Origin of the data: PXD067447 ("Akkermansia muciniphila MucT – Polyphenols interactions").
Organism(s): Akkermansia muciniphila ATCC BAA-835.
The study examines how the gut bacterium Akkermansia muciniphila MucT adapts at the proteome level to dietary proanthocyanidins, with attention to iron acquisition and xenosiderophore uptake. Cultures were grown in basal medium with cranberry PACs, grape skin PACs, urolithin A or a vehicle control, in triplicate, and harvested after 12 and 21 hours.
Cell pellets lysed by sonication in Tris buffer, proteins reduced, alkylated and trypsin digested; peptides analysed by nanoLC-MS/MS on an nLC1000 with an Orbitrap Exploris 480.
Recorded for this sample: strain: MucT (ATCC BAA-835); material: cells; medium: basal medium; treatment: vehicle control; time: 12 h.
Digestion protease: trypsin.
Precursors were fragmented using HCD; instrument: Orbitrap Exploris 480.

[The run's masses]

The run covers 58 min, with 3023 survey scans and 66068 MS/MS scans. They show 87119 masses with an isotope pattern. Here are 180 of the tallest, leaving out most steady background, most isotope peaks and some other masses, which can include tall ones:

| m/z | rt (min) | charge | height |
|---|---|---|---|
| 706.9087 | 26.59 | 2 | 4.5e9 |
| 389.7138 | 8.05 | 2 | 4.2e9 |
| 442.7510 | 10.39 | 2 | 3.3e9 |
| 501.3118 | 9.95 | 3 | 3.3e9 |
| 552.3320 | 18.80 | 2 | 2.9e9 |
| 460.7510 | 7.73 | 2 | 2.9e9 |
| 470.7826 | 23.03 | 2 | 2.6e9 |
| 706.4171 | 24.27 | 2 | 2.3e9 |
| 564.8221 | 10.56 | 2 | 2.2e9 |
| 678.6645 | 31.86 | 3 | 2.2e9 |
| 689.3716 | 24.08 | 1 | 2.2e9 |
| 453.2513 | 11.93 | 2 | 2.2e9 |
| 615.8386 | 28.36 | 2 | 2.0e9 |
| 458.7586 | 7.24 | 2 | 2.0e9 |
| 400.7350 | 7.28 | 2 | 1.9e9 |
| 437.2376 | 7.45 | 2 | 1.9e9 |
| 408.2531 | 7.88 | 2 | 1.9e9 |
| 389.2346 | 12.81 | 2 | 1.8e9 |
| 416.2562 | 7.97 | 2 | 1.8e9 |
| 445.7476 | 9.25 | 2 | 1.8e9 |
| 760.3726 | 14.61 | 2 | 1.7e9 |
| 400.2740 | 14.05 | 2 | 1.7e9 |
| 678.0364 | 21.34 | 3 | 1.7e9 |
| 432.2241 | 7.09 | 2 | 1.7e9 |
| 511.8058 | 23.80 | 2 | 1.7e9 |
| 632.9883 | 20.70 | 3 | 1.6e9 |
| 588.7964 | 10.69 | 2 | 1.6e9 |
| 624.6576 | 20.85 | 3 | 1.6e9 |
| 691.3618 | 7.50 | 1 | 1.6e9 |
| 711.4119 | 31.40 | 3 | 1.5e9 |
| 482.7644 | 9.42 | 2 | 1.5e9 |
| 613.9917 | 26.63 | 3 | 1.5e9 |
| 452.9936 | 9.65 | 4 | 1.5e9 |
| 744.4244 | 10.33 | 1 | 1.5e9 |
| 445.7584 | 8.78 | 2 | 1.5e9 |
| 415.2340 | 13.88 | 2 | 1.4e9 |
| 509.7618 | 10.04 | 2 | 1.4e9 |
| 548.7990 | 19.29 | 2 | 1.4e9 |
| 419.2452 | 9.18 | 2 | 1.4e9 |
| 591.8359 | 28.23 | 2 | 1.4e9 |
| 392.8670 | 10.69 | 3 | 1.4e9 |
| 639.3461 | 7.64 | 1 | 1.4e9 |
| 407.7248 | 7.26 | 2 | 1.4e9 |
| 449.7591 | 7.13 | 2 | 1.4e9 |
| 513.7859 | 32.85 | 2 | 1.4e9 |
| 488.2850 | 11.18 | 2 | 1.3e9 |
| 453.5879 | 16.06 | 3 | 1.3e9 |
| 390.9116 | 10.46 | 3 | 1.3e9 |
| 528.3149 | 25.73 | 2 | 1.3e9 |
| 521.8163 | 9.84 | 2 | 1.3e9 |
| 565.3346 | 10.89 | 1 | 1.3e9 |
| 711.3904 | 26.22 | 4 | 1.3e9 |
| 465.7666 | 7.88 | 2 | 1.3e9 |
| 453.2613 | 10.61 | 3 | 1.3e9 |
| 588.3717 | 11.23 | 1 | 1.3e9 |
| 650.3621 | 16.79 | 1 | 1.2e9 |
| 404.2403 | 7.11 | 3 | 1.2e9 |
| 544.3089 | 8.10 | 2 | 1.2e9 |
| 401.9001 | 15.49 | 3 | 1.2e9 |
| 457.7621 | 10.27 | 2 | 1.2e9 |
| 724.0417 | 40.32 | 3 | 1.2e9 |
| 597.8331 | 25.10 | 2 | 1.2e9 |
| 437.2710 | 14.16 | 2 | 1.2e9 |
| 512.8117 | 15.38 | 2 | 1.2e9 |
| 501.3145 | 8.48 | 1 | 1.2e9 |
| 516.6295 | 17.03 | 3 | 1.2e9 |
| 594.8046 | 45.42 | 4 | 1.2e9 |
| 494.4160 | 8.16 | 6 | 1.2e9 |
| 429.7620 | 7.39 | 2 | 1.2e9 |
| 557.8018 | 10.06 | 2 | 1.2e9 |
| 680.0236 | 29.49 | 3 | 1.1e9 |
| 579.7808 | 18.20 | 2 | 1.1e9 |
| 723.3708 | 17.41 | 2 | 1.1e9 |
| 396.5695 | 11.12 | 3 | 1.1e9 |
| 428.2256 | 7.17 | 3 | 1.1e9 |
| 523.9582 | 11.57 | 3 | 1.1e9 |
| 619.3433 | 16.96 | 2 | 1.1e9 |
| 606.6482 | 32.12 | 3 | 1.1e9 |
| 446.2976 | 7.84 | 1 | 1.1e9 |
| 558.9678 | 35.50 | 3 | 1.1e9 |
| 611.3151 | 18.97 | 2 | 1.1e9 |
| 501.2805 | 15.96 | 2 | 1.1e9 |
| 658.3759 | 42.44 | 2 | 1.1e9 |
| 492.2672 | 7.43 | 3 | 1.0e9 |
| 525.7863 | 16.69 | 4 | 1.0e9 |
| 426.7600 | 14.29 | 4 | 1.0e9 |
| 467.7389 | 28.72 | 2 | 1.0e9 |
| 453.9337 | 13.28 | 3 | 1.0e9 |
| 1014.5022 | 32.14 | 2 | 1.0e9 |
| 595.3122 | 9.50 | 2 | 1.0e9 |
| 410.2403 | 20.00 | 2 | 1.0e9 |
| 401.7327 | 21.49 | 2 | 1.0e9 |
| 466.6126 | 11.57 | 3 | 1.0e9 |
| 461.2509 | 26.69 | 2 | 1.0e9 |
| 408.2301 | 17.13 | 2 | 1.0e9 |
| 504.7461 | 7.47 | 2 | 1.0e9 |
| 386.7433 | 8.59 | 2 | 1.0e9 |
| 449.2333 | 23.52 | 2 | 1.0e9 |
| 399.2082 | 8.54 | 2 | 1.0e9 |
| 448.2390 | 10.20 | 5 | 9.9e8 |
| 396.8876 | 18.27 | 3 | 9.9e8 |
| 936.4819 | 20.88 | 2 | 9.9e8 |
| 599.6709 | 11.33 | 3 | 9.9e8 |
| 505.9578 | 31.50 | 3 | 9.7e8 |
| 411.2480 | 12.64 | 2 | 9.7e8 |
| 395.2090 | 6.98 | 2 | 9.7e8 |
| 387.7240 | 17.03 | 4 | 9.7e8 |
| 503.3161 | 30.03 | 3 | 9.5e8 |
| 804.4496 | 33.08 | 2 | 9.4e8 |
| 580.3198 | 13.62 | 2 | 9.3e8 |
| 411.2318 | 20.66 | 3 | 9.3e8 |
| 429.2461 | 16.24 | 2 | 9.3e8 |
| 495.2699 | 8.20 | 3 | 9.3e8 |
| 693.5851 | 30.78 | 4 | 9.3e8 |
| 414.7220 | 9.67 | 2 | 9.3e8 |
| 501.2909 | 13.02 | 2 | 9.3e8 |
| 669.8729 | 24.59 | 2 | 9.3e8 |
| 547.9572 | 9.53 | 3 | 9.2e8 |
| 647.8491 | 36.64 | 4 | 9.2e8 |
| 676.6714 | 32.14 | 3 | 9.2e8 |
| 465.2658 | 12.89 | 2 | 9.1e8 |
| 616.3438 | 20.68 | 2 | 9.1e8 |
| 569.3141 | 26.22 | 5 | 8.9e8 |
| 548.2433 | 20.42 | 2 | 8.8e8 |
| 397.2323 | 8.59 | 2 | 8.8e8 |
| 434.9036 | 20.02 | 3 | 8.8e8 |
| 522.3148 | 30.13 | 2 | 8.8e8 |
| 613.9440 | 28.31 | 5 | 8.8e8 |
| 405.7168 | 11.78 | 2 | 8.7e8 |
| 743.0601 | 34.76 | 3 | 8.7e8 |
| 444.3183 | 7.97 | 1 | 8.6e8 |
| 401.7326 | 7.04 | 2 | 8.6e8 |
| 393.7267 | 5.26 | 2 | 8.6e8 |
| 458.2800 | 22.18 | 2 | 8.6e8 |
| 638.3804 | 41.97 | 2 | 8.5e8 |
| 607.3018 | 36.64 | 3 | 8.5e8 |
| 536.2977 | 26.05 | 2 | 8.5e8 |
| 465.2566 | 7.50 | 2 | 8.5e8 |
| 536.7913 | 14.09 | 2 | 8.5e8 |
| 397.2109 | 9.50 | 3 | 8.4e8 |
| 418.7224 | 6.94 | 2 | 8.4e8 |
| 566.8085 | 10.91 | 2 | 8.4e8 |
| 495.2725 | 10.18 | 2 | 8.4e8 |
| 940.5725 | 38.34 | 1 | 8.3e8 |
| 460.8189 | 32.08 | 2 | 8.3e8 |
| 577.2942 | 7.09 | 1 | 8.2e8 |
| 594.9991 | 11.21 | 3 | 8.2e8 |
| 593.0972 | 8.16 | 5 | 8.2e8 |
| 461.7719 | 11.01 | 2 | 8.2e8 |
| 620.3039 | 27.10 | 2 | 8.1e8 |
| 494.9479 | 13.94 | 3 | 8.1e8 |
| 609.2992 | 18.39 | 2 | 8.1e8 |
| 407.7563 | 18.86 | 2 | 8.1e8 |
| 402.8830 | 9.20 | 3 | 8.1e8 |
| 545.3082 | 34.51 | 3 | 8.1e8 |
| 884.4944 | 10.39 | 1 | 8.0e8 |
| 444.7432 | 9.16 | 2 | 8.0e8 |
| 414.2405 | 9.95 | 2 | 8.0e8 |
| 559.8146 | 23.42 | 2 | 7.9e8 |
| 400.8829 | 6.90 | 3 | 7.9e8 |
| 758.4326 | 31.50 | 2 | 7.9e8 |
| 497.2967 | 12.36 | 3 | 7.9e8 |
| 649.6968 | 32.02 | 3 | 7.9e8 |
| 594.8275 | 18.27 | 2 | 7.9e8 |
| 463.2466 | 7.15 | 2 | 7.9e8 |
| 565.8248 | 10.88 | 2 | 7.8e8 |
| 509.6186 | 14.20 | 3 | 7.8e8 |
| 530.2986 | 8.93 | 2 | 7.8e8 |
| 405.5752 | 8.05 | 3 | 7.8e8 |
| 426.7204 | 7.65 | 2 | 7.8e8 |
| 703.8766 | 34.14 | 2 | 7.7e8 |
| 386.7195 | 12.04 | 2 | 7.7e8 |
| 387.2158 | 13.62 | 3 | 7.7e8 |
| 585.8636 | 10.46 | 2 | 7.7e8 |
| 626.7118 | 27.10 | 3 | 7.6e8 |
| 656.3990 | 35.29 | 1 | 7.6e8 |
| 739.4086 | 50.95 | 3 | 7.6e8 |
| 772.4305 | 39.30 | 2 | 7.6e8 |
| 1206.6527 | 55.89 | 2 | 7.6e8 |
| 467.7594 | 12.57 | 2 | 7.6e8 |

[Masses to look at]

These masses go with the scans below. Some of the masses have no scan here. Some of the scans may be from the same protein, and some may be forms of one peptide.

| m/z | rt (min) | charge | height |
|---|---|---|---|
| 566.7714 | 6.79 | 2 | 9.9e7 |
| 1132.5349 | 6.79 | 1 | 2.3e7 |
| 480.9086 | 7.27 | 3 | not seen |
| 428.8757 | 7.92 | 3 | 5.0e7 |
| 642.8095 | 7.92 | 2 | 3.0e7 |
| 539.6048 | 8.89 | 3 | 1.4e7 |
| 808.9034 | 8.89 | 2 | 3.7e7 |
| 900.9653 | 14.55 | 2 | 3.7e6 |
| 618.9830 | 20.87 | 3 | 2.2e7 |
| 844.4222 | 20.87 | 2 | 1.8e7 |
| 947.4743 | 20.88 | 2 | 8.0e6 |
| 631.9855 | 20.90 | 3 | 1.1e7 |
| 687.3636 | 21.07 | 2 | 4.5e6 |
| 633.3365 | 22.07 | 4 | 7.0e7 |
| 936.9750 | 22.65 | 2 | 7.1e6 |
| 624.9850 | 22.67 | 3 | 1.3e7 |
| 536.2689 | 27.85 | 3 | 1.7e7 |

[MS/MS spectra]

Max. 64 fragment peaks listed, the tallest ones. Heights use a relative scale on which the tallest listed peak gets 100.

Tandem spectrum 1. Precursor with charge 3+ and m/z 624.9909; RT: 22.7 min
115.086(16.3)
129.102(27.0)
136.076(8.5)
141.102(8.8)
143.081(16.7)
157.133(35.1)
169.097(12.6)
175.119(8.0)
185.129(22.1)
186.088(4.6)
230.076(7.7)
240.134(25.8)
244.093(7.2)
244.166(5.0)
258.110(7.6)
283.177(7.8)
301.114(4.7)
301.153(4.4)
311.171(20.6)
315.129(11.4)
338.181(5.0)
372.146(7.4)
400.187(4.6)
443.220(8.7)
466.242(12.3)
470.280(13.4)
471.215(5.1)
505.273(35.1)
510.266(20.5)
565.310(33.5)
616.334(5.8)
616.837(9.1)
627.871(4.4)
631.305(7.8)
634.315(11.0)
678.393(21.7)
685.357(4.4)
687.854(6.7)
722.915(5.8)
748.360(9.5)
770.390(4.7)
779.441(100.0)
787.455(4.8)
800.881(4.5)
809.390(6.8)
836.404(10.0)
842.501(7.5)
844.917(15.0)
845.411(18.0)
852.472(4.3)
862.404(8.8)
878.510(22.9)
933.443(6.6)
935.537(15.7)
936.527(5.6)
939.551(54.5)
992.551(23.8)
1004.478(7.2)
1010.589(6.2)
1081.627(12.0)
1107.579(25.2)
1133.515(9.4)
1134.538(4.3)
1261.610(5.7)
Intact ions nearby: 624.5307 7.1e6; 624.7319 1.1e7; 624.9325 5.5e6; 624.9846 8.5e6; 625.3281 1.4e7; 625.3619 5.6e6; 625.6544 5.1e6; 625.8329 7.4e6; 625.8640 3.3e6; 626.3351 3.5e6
Proposed peptide: ALANEIKEAANNQ[+0.9840]GSSVR
Conf.: 85%
Other candidates: none found
From: Small ribosomal subunit protein uS7 (rpsG, B2UMU3)
Labelled peaks:
a(2): 157.13
y(1): 175.12
b(2): 185.13
internal NQ[+0.9840]G: 301.11
internal ANE: 315.13
y(5): 505.27
y(12)²⁺: 631.31
y(6): 634.32
y(13)²⁺: 687.85
y(7): 748.36
y(15)-NH3²⁺: 800.88
y(15)²⁺: 809.39
y(16)-NH3²⁺: 836.40
y(16)²⁺: 844.92
y(8): 862.40
y(9): 933.44
y(10): 1004.48
b(11)-H2O: 1107.58
y(11): 1133.52
y(12): 1261.61

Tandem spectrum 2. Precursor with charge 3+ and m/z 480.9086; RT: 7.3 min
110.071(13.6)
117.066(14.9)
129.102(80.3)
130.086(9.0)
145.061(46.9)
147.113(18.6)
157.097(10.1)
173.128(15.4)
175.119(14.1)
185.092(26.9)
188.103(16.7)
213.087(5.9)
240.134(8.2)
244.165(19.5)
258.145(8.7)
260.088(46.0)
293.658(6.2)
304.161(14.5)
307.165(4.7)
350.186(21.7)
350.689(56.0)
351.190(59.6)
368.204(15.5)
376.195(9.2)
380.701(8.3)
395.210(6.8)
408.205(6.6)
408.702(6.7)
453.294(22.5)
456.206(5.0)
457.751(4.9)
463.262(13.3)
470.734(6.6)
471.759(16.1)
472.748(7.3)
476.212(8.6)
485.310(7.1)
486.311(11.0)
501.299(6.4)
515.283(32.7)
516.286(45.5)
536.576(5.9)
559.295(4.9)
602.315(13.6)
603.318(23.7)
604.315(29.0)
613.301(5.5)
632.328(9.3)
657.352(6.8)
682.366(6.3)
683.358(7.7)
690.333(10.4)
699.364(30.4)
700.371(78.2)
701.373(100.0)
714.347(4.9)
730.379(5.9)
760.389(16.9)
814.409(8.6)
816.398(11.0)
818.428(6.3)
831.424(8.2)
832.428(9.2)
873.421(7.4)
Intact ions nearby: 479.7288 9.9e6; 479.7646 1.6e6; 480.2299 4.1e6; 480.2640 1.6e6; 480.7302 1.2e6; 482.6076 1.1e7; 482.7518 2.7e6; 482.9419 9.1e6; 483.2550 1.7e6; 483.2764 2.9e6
Proposed peptide: RDDVHKMAQANR
Conf.: 90%
Other candidates: none found
From: Small ribosomal subunit protein uS7 (rpsG, B2UMU3)
Labelled peaks:
H immonium: 110.07
y(1): 175.12
b(6)²⁺: 376.20
y(5): 559.30
y(6): 690.33
y(7): 818.43
Likely interfering peptide: SGDPSPSSPK/2 at m/z 479.73, with b(2) 145.06, y(1) 147.11, y(2) 244.17, b(3) 260.09, y(5) 515.28, y(6) 602.32, y(7) 699.36

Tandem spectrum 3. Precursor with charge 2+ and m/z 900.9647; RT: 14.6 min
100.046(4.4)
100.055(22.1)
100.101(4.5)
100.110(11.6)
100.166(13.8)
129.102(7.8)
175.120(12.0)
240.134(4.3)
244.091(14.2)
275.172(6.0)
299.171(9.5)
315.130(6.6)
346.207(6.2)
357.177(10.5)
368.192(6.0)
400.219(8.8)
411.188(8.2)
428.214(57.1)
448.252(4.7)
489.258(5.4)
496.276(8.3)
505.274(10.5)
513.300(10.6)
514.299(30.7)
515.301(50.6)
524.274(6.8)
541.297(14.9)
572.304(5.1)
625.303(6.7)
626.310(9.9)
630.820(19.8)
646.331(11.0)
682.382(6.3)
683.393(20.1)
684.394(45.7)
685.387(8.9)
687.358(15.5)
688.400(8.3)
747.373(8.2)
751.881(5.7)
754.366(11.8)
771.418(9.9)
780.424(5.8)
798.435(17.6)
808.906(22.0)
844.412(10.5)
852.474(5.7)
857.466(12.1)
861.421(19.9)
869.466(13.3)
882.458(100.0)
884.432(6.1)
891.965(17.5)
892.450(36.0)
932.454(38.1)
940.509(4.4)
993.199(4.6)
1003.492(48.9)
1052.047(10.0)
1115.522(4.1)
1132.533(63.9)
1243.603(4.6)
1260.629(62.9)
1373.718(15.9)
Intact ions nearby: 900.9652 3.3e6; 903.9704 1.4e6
Against scan 1, this peptide measures about 72.04 Da lighter. The peaks in common include scan 1's y(1) and y(5). Shifted by that mass, divided by the ion's charge: that scan's y(9) to 861.42 (y(8) here), y(10) to 932.45 (y(9) here), y(16)²⁺ to 808.91 (y(15)²⁺ here).
Proposed peptide: LANEIKEAANNQGSSVR
Conf.: 99%
Other candidates: none found
From: Small ribosomal subunit protein uS7 (rpsG, B2UMU3)
Labelled peaks:
y(1): 175.12
internal NE: 244.09
b(3): 299.17
internal ANE: 315.13
internal NEI: 357.18
a(4): 400.22
b(4)-NH3: 411.19
b(4): 428.21
y(4): 448.25
y(5): 505.27
a(5): 513.30
b(5)-NH3: 524.27
b(5): 541.30
y(12)²⁺: 630.82
y(13)²⁺: 687.36
y(7): 747.37
y(14)²⁺: 751.88
b(7)-H2O: 780.42
b(7): 798.44
y(15)²⁺: 808.91
y(16)²⁺: 844.41
y(8): 861.42
b(8): 869.47
prec-H2O²⁺: 891.97
prec-NH3²⁺: 892.45
y(9): 932.45
b(9): 940.51
y(10): 1003.49
y(11)-NH3: 1115.52
y(11): 1132.53
y(12)-NH3: 1243.60
y(12): 1260.63
y(13): 1373.72

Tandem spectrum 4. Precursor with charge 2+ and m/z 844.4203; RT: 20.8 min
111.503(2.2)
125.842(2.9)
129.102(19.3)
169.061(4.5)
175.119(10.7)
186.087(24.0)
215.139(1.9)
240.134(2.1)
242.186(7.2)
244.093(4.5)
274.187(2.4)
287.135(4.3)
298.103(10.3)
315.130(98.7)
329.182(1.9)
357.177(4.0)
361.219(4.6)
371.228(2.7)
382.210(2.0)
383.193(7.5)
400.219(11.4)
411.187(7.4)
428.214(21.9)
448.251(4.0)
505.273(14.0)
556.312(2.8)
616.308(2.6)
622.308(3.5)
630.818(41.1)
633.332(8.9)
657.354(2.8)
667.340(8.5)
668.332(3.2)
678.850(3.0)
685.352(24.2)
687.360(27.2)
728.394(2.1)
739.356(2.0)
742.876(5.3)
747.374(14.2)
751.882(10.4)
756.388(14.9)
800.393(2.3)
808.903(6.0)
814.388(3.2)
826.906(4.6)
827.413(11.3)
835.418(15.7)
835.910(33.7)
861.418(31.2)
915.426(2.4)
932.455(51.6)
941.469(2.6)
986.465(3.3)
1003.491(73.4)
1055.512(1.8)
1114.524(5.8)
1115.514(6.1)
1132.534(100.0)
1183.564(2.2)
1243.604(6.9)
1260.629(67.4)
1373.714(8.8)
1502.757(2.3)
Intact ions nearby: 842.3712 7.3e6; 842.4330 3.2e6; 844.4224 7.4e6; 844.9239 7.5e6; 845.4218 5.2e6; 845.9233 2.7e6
Compared with scan 3, the neutral mass is about 113.09 Da lighter. Recurring here: scan 3's y(10), y(11), y(12), y(12)²⁺, y(13), y(13)²⁺, y(14)²⁺ and y(15)²⁺. Moved by the same mass: that scan's b(3) to 186.09 (b(2) here), b(4) to 315.13 (b(3) here), b(5) to 428.21 (b(4) here), b(7) to 685.35 (b(6) here), b(8) to 756.39 (b(7) here).
Proposed peptide: ANEIKEAANNQGSSVR
Conf.: 99%
Other candidates: none found
From: Small ribosomal subunit protein uS7 (rpsG, B2UMU3)
Labelled peaks:
b(2)-NH3: 169.06
y(1): 175.12
b(2): 186.09
internal IK: 242.19
internal NE: 244.09
y(2): 274.19
a(3): 287.14
b(3)-NH3: 298.10
b(3): 315.13
internal KEA: 329.18
internal NEI: 357.18
y(3): 361.22
internal EIK: 371.23
a(4): 400.22
b(4)-NH3: 411.19
b(4): 428.21
y(4): 448.25
y(5): 505.27
b(5): 556.31
y(6)-NH3: 616.31
y(12)-NH3²⁺: 622.31
y(12)²⁺: 630.82
y(6): 633.33
a(6): 657.35
b(6)-H2O: 667.34
b(6)-NH3: 668.33
y(13)-NH3²⁺: 678.85
b(6): 685.35
y(13)²⁺: 687.36
a(7): 728.39
b(7)-NH3: 739.36
y(14)-H2O²⁺: 742.88
y(7): 747.37
y(14)²⁺: 751.88
b(7): 756.39
y(15)-NH3²⁺: 800.39
y(15)²⁺: 808.90
prec-H2O²⁺: 835.42
prec-NH3²⁺: 835.91
y(8): 861.42
y(9)-NH3: 915.43
y(9): 932.46
b(9): 941.47
y(10)-NH3: 986.47
y(10): 1003.49
b(10): 1055.51
y(11)-H2O: 1114.52
y(11)-NH3: 1115.51
y(11): 1132.53
b(11): 1183.56
y(12)-NH3: 1243.60
y(12): 1260.63
y(13): 1373.71
y(14): 1502.76

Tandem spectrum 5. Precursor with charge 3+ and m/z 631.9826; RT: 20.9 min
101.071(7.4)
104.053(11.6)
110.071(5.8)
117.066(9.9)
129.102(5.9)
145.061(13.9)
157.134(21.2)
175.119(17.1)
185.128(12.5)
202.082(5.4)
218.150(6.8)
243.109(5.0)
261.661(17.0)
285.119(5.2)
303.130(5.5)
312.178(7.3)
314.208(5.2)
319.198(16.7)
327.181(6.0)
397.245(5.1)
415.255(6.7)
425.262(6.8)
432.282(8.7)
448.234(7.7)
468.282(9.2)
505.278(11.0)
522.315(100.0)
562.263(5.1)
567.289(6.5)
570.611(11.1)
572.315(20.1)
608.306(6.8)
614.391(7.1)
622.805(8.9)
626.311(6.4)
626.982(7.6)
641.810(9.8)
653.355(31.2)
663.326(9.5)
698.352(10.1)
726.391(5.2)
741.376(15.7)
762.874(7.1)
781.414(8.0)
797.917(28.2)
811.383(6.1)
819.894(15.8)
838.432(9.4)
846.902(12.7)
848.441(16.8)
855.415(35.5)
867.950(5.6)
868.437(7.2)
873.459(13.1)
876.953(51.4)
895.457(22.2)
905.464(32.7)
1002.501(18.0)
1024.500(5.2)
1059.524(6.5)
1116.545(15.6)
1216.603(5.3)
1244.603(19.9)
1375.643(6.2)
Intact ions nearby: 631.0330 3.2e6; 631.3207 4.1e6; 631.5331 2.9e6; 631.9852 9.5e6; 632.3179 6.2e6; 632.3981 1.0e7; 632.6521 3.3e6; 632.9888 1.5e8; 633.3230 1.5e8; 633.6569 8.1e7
Proposed peptide: ALANEIKEAANNQGSSVR with a sodium ion in place of a proton (+21.982 Da) (unlocalised)
Conf.: 40%
Other candidates: none found
From: Small ribosomal subunit protein uS7 (rpsG, B2UMU3), if the peptide is right
Labelled peaks:
Q immonium: 101.07
a(2): 157.13
y(1): 175.12
b(2): 185.13
y(5): 505.28
y(16)³⁺: 570.61
y(17)³⁺: 608.31
prec-NH3³⁺: 626.31
y(12)²⁺: 641.81
y(13)²⁺: 698.35
y(14)²⁺: 762.87
y(15)-NH3²⁺: 811.38
y(15)²⁺: 819.89
y(16)-NH3²⁺: 846.90
y(16)²⁺: 855.42

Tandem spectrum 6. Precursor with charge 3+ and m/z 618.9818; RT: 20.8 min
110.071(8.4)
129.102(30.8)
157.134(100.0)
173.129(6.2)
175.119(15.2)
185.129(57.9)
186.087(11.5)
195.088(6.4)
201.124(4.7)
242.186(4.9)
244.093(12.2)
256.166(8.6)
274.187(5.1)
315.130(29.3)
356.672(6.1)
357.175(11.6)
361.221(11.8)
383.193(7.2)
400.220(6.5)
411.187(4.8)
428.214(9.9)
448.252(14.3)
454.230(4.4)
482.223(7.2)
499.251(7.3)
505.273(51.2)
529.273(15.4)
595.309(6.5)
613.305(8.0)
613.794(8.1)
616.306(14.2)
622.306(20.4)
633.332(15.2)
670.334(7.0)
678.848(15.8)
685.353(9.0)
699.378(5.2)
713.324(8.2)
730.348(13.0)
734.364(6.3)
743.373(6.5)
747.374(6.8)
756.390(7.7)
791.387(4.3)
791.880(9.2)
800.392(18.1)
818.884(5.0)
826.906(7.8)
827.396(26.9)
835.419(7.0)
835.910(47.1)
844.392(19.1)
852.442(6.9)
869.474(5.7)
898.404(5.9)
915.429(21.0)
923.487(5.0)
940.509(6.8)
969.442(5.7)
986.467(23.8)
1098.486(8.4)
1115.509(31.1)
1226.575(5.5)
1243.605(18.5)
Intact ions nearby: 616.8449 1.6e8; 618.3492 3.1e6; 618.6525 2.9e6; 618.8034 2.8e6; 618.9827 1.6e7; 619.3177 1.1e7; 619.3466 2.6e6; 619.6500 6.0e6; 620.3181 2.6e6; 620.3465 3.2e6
Proposed peptide: not identified

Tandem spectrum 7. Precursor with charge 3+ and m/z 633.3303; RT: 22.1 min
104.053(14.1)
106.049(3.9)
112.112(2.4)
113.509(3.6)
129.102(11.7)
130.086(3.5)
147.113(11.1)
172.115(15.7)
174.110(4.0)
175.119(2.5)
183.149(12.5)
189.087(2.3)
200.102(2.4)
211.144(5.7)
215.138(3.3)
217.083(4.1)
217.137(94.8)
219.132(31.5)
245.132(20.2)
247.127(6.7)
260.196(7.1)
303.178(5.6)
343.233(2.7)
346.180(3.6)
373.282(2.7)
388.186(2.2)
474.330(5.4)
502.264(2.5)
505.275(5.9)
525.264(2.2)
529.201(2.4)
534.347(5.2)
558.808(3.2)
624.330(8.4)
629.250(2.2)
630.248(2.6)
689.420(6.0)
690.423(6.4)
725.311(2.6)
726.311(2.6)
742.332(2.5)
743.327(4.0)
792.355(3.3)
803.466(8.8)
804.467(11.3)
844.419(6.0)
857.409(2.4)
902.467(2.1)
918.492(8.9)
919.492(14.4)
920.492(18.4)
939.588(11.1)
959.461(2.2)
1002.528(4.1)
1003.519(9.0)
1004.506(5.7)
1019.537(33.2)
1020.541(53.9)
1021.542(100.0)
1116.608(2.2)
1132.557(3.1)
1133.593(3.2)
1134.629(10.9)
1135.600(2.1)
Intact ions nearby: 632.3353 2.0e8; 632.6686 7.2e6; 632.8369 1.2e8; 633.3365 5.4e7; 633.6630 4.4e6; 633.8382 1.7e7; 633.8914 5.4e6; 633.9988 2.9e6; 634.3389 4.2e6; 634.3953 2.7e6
Proposed peptide: unidentified

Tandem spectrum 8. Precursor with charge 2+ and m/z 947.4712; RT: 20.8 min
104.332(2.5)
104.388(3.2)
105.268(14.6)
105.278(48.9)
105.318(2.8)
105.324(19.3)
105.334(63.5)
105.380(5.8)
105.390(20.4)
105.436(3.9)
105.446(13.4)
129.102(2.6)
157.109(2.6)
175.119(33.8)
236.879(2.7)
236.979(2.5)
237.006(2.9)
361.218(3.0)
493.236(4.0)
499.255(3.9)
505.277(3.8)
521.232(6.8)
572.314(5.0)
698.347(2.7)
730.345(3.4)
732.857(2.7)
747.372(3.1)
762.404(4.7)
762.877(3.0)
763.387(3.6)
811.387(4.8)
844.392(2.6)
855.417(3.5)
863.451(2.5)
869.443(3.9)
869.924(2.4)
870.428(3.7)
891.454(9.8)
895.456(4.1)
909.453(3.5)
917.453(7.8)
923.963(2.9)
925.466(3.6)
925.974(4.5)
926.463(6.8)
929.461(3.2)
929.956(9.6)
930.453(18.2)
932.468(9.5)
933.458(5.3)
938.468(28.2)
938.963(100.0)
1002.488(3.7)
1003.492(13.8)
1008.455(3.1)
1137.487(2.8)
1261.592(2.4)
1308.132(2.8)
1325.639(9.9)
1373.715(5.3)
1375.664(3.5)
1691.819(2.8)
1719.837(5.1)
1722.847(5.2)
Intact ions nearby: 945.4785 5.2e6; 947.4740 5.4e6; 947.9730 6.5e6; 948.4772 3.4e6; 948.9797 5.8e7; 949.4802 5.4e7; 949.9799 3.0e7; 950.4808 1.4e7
Relative to scan 1, the neutral mass is about 20.98 Da heavier. Recurring here: scan 1's y(1) and y(5). Moved by the same mass, divided by the ion's charge: scan 1's y(16)²⁺ to 855.42.
Proposed peptide: ALANEIKEAANNQGSSVR with a sodium ion in place of a proton (+21.982 Da); the site is not settled
Conf.: 90%
Other candidates: none found
From: Small ribosomal subunit protein uS7 (rpsG, B2UMU3)
Labelled peaks:
y(1)-H2O: 157.11
y(1): 175.12
y(3): 361.22
y(10)-H2O²⁺: 493.24
y(5): 505.28
b(5): 521.23
y(7)-NH3: 730.35
y(7): 747.37
b(7): 762.40
y(14)²⁺: 762.88
y(15)-NH3²⁺: 811.39
y(8)-NH3: 844.39
y(16)²⁺: 855.42
b(8): 891.45
y(9): 932.47
prec-H2O²⁺: 938.47
prec-NH3²⁺: 938.96
y(10): 1003.49
b(12): 1261.59
y(13): 1373.72
y(16)-H2O: 1691.82
b(17): 1719.84

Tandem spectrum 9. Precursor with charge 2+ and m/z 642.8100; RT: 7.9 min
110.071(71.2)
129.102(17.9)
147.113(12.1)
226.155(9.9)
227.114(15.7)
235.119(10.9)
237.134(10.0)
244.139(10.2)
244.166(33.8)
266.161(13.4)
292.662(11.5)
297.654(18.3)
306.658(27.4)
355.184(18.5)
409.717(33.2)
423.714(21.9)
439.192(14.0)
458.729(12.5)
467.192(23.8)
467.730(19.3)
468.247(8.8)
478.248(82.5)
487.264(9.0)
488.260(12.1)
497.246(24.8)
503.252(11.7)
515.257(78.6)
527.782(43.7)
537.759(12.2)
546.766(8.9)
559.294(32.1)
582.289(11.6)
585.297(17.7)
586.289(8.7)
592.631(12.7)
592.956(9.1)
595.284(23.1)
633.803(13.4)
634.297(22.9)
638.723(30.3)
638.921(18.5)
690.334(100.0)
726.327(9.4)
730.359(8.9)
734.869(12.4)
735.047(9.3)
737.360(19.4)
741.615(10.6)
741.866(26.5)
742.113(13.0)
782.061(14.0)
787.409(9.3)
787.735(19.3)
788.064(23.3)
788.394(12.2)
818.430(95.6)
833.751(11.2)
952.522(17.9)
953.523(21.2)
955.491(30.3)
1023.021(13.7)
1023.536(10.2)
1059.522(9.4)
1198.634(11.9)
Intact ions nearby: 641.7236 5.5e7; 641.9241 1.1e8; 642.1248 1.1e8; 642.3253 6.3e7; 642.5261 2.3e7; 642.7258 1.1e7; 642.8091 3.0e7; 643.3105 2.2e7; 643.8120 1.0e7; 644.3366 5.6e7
Compared with scan 2, the neutral mass is about 156.10 Da lighter. Recurring here: that scan's y(5), y(6) and y(7).
Proposed peptide: DDVHKMAQANR
Conf.: 99%
Other candidates: none found
From: Small ribosomal subunit protein uS7 (rpsG, B2UMU3)
Labelled peaks:
H immonium: 110.07
internal VH: 237.13
internal HK: 266.16
y(7)²⁺: 409.72
a(4): 439.19
b(4): 467.19
y(8)²⁺: 478.25
y(4): 488.26
y(9)²⁺: 527.78
y(5): 559.29
y(10)²⁺: 585.30
b(5): 595.28
prec-H2O²⁺: 633.80
prec-NH3²⁺: 634.30
y(6): 690.33
b(6): 726.33
y(7): 818.43
y(8): 955.49

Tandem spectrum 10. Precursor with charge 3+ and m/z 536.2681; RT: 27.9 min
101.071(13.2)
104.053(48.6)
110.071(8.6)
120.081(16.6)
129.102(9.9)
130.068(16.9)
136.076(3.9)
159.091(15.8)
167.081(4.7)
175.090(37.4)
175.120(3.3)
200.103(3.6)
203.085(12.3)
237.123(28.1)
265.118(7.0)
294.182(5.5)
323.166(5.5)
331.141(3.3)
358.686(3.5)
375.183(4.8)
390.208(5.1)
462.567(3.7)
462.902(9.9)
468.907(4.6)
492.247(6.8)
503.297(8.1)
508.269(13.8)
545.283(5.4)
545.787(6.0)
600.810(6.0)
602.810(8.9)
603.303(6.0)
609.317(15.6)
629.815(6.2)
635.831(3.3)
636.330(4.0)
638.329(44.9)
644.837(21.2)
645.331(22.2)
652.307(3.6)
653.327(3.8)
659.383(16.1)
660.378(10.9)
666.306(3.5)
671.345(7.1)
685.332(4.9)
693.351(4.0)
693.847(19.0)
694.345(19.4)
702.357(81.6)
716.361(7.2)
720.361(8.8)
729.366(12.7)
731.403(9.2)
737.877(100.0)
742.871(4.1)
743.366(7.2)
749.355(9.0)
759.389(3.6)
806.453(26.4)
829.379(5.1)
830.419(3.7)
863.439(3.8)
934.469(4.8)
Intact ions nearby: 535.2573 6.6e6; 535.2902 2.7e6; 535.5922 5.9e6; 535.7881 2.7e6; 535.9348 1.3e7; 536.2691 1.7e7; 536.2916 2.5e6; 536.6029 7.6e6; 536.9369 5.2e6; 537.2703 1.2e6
Proposed peptide: MAQANRAFAHFRW via the M+1 peak
Conf.: 99%
Other candidates: none found
From: Small ribosomal subunit protein uS7 (rpsG, B2UMU3)
Labelled peaks:
Q immonium: 101.07
M immonium: 104.05
H immonium: 110.07
F immonium: 120.08
W immonium: 159.09
a(2): 175.09
internal AQ: 200.10
b(2): 203.09
y(4)²⁺: 323.17
b(3): 331.14
y(5)²⁺: 358.69
y(3): 508.27
y(8)²⁺: 545.79
y(9)²⁺: 602.81
y(10)-NH3²⁺: 629.82
y(10)²⁺: 638.33
y(4): 645.33
y(11)-NH3²⁺: 693.85
y(11)-NH3²⁺ 13C: 694.35
y(11)²⁺: 702.36
y(5): 716.36
y(12)-NH3²⁺: 729.37
y(12)²⁺: 737.88
b(7): 743.37
y(6): 863.44
y(7): 934.47

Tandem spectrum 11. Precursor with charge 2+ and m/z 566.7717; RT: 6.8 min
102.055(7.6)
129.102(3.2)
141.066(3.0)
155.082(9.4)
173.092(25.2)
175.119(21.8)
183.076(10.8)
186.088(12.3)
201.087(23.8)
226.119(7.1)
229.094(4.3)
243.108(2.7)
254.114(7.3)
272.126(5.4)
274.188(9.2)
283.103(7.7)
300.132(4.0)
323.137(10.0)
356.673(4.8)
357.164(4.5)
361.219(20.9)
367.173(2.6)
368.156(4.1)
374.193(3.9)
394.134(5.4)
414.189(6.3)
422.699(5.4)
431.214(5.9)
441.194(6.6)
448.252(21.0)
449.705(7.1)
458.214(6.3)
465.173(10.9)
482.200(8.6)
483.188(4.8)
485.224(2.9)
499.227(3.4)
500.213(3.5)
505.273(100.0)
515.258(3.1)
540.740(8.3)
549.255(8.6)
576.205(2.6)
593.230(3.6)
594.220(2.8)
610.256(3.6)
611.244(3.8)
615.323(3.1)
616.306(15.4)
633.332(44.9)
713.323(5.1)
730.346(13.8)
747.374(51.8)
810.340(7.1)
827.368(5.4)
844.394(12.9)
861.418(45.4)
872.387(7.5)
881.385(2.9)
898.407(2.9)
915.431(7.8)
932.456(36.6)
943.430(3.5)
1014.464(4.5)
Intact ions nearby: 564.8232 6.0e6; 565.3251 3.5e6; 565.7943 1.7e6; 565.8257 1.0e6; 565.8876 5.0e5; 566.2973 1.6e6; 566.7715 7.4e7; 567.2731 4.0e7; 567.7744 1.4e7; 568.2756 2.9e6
Against scan 4, the neutral mass is about 555.30 Da lighter. Recurring here: scan 4's y(2), y(3), y(4), y(5), y(6), y(7), y(8) and y(9). Shifted by that mass: scan 4's b(7) to 201.09 (b(2) here), b(10) to 500.21 (b(5) here).
Proposed peptide: EAANNQGSSVR
Conf.: 99%
Other candidates: none found
From: Small ribosomal subunit protein uS7 (rpsG, B2UMU3)
Labelled peaks:
a(1): 102.06
a(2): 173.09
y(1): 175.12
b(2)-H2O: 183.08
internal AN: 186.09
b(2): 201.09
internal NN: 229.09
internal NQ: 243.11
b(3)-H2O: 254.11
b(3): 272.13
y(2): 274.19
internal ANN: 300.13
y(3): 361.22
b(4)-H2O: 368.16
y(7)²⁺: 374.19
y(8)-NH3²⁺: 422.70
y(8)²⁺: 431.21
y(4): 448.25
y(9)-NH3²⁺: 458.21
b(5)-H2O: 482.20
b(5)-NH3: 483.19
b(5): 500.21
y(5): 505.27
b(6)-H2O: 610.26
b(6)-NH3: 611.24
y(6)-H2O: 615.32
y(6)-NH3: 616.31
y(6): 633.33
y(7)-NH3: 730.35
y(7): 747.37
y(8)-NH3: 844.39
y(8): 861.42
y(9)-NH3: 915.43
y(9): 932.46

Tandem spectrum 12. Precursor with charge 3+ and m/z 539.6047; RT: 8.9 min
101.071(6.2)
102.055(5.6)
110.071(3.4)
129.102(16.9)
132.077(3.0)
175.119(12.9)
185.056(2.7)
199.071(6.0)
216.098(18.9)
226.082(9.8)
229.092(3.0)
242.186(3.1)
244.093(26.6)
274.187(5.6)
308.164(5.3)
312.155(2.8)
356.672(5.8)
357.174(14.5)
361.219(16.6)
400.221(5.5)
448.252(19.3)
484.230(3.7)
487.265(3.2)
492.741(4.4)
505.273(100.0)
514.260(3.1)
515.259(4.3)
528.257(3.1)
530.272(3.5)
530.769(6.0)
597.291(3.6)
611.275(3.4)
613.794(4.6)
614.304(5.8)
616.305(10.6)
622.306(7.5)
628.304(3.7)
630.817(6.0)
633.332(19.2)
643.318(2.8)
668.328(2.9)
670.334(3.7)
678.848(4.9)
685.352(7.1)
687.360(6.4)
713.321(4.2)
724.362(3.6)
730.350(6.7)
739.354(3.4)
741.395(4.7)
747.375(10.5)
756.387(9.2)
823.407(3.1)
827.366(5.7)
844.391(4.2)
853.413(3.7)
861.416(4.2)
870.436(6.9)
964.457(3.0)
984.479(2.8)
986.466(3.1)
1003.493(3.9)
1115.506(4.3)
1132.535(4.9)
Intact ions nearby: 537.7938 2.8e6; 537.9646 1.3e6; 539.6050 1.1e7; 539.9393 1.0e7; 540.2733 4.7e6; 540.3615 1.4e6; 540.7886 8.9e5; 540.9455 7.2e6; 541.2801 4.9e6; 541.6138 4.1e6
Compared with scan 4, the neutral mass is about 71.03 Da lighter. Shared peaks include that scan's y(5), y(6), y(7), y(8), y(10), y(11), y(12)²⁺ and y(13)²⁺. Moved by the same mass: scan 4's b(3) to 244.09 (b(2) here), b(4) to 357.17 (b(3) here), b(7) to 685.35 (b(6) here), b(9) to 870.44 (b(8) here), b(10) to 984.48 (b(9) here).
Proposed peptide: NEIKEAANNQGSSVR
Conf.: 99%
Other candidates: none found
From: Small ribosomal subunit protein uS7 (rpsG, B2UMU3)
Labelled peaks:
Q immonium: 101.07
E immonium: 102.06
y(1): 175.12
a(2): 216.10
b(2)-H2O: 226.08
internal NN: 229.09
internal IK: 242.19
b(2): 244.09
y(2): 274.19
y(6)-H2O²⁺: 308.16
b(3): 357.17
y(3): 361.22
internal KEAA: 400.22
y(4): 448.25
b(9)-NH3²⁺: 484.23
y(5)-H2O: 487.27
b(9)²⁺: 492.74
y(5): 505.27
b(5)-NH3: 597.29
y(6)-NH3: 616.31
y(12)-NH3²⁺: 622.31
y(12)²⁺: 630.82
y(6): 633.33
b(6)-NH3: 668.33
y(13)-NH3²⁺: 678.85
b(6): 685.35
y(13)²⁺: 687.36
y(7)-NH3: 730.35
y(7): 747.38
b(7): 756.39
y(8)-NH3: 844.39
b(8)-NH3: 853.41
y(8): 861.42
b(8): 870.44
b(9): 984.48
y(10)-NH3: 986.47
y(10): 1003.49
y(11)-NH3: 1115.51
y(11): 1132.54

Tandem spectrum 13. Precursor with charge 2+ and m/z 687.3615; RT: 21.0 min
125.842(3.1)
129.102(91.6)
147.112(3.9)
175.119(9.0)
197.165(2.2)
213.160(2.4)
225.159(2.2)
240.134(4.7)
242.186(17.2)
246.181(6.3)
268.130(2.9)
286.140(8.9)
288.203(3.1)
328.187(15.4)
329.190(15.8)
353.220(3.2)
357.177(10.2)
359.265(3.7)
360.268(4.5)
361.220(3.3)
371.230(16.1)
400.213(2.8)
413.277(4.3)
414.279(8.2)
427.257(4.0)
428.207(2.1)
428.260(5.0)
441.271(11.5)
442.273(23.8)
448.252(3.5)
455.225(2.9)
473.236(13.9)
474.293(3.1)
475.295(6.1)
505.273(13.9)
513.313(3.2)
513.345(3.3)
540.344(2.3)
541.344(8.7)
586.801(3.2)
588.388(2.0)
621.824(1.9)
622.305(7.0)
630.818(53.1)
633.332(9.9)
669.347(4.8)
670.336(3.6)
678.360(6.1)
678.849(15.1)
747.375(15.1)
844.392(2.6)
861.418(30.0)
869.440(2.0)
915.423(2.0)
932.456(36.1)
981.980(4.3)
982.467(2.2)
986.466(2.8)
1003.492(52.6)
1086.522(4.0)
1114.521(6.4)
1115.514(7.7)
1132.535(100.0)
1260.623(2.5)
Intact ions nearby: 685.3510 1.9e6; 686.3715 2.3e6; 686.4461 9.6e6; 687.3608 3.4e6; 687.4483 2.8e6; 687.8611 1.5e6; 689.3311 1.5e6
Compared with scan 11, the neutral mass is about 241.18 Da heavier. The peaks in common include scan 11's y(1), y(3), y(4), y(5), y(6), y(7), y(8) and y(9).
Proposed peptide: IKEAANNQGSSVR
Conf.: 99%
Other candidates: none found
From: Small ribosomal subunit protein uS7 (rpsG, B2UMU3)
Labelled peaks:
y(1): 175.12
b(2)-NH3: 225.16
b(2): 242.19
b(3)-H2O: 353.22
y(3): 361.22
b(3): 371.23
y(4): 448.25
b(9)-NH3²⁺: 455.23
y(5): 505.27
y(12)-NH3²⁺: 622.31
y(12)²⁺: 630.82
y(6): 633.33
prec-H2O²⁺: 678.36
prec-NH3²⁺: 678.85
y(7): 747.38
y(8)-NH3: 844.39
y(8): 861.42
b(8): 869.44
y(9)-NH3: 915.42
y(9): 932.46
y(10)-NH3: 986.47
y(10): 1003.49
y(11)-H2O: 1114.52
y(11)-NH3: 1115.51
y(11): 1132.54
y(12): 1260.62

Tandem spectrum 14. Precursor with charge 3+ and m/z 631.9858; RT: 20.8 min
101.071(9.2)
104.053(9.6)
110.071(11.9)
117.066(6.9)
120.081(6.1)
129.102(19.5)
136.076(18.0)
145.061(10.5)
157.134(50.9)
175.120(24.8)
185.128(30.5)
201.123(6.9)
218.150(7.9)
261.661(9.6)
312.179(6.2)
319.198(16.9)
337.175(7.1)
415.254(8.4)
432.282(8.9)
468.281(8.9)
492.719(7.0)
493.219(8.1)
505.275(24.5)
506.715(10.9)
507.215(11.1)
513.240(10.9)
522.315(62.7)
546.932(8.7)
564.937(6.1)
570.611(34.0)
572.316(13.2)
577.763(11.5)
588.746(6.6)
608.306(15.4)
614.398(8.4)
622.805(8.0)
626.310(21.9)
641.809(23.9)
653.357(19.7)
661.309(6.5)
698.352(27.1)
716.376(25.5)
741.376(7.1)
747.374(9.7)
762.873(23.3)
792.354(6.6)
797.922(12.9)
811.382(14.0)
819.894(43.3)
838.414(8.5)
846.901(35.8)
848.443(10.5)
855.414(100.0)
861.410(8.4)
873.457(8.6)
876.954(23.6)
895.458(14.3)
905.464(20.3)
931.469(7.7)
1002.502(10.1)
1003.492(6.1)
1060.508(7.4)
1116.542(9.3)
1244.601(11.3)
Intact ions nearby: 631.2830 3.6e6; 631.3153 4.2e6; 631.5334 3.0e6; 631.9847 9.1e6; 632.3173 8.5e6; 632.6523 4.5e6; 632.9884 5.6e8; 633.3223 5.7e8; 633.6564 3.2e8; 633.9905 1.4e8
Same neutral mass as scan 8, at another charge and at about the same time. A modification may sit on another residue here, which would move the fragments between the two sites. Recurring here: scan 8's y(1), y(5), y(7), y(10), y(14)²⁺ and y(16)²⁺.
Proposed peptide: ALANEIKEAANNQGSSVR with a sodium ion in place of a proton (+21.982 Da) (unlocalised)
Conf.: 90%
Other candidates: none found
From: Small ribosomal subunit protein uS7 (rpsG, B2UMU3)
Labelled peaks:
Q immonium: 101.07
internal GS-CO: 117.07
internal GS: 145.06
a(2): 157.13
y(1): 175.12
b(2): 185.13
y(5): 505.28
y(15)³⁺: 546.93
y(16)³⁺: 570.61
y(11)²⁺: 577.76
y(17)³⁺: 608.31
prec-NH3³⁺: 626.31
y(12)²⁺: 641.81
y(13)²⁺: 698.35
y(7): 747.37
y(14)²⁺: 762.87
y(15)-NH3²⁺: 811.38
y(15)²⁺: 819.89
y(16)-NH3²⁺: 846.90
y(16)²⁺: 855.41
y(10): 1003.49

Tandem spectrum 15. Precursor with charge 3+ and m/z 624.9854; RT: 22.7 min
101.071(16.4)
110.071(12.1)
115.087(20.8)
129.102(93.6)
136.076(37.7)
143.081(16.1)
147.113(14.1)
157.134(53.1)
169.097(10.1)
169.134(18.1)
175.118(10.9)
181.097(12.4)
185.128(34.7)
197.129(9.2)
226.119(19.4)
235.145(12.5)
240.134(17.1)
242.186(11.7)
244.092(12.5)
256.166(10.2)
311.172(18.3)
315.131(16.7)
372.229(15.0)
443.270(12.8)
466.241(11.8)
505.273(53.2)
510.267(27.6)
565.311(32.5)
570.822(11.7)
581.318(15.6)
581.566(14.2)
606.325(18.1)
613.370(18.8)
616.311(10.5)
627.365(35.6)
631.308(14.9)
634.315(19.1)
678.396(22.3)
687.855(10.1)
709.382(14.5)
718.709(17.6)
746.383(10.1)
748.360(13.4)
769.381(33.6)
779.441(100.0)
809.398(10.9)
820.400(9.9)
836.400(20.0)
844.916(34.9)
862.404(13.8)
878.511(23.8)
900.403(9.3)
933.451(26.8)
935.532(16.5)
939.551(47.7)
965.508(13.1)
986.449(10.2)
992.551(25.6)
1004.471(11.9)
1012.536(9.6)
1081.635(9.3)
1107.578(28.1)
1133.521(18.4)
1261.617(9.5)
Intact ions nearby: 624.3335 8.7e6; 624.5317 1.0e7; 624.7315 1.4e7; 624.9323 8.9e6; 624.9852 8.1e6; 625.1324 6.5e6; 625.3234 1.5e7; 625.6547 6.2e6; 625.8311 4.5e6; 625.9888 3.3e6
Same precursor as scan 1 and at about the same time. The peaks in common include scan 1's y(9), y(10), y(11), y(12), y(12)²⁺, y(13)²⁺, y(15)²⁺ and y(16)²⁺.
Proposed peptide: ALANEIKEAANNQ[+0.9840]GSSVR
Conf.: 95%
Other candidates: none found
From: Small ribosomal subunit protein uS7 (rpsG, B2UMU3)
Labelled peaks:
a(2): 157.13
y(1): 175.12
b(2): 185.13
b(3): 256.17
internal ANE: 315.13
y(5): 505.27
y(6)-H2O: 616.31
y(12)²⁺: 631.31
y(6): 634.32
y(13)²⁺: 687.86
y(7): 748.36
y(15)²⁺: 809.40
y(16)-NH3²⁺: 836.40
y(16)²⁺: 844.92
y(8): 862.40
y(9): 933.45
y(10): 1004.47
b(11)-H2O: 1107.58
y(11): 1133.52
y(12): 1261.62

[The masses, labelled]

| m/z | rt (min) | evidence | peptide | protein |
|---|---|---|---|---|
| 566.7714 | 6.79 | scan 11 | EAANNQGSSVR | rpsG |
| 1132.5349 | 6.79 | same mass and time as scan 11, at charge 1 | EAANNQGSSVR | rpsG |
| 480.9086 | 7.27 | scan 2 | RDDVHKMAQANR | rpsG |
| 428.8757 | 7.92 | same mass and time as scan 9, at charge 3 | DDVHKMAQANR | rpsG |
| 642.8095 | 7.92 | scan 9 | DDVHKMAQANR | rpsG |
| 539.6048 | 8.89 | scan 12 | NEIKEAANNQGSSVR | rpsG |
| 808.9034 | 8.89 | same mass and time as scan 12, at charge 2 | NEIKEAANNQGSSVR | rpsG |
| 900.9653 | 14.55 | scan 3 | LANEIKEAANNQGSSVR | rpsG |
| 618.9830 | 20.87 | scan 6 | unlabelled | - |
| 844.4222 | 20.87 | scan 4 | ANEIKEAANNQGSSVR | rpsG |
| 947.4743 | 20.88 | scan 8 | ALANEIKEAANNQGSSVR plus a sodium ion in place of a proton (+21.982 Da), site not determined | rpsG |
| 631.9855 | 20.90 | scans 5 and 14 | ALANEIKEAANNQGSSVR with a sodium ion in place of a proton (+21.982 Da) (unlocalised) | rpsG |
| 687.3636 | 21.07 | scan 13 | IKEAANNQGSSVR | rpsG |
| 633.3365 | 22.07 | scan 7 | unlabelled | - |
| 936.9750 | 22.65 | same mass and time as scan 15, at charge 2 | ALANEIKEAANNQ[+0.9840]GSSVR | rpsG |
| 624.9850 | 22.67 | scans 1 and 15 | ALANEIKEAANNQ[+0.9840]GSSVR | rpsG |
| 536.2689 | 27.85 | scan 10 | MAQANRAFAHFRW via the M+1 peak | rpsG |

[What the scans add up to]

- Scans 1, 2, 3, 4, 8, 9, 10, 11, 12, 13, 14 and 15: 9 peptides of Small ribosomal subunit protein uS7 (rpsG, B2UMU3). These scans cover residues 120-137 and 139-157 of its 157 residues. Scan 5 may belong here too.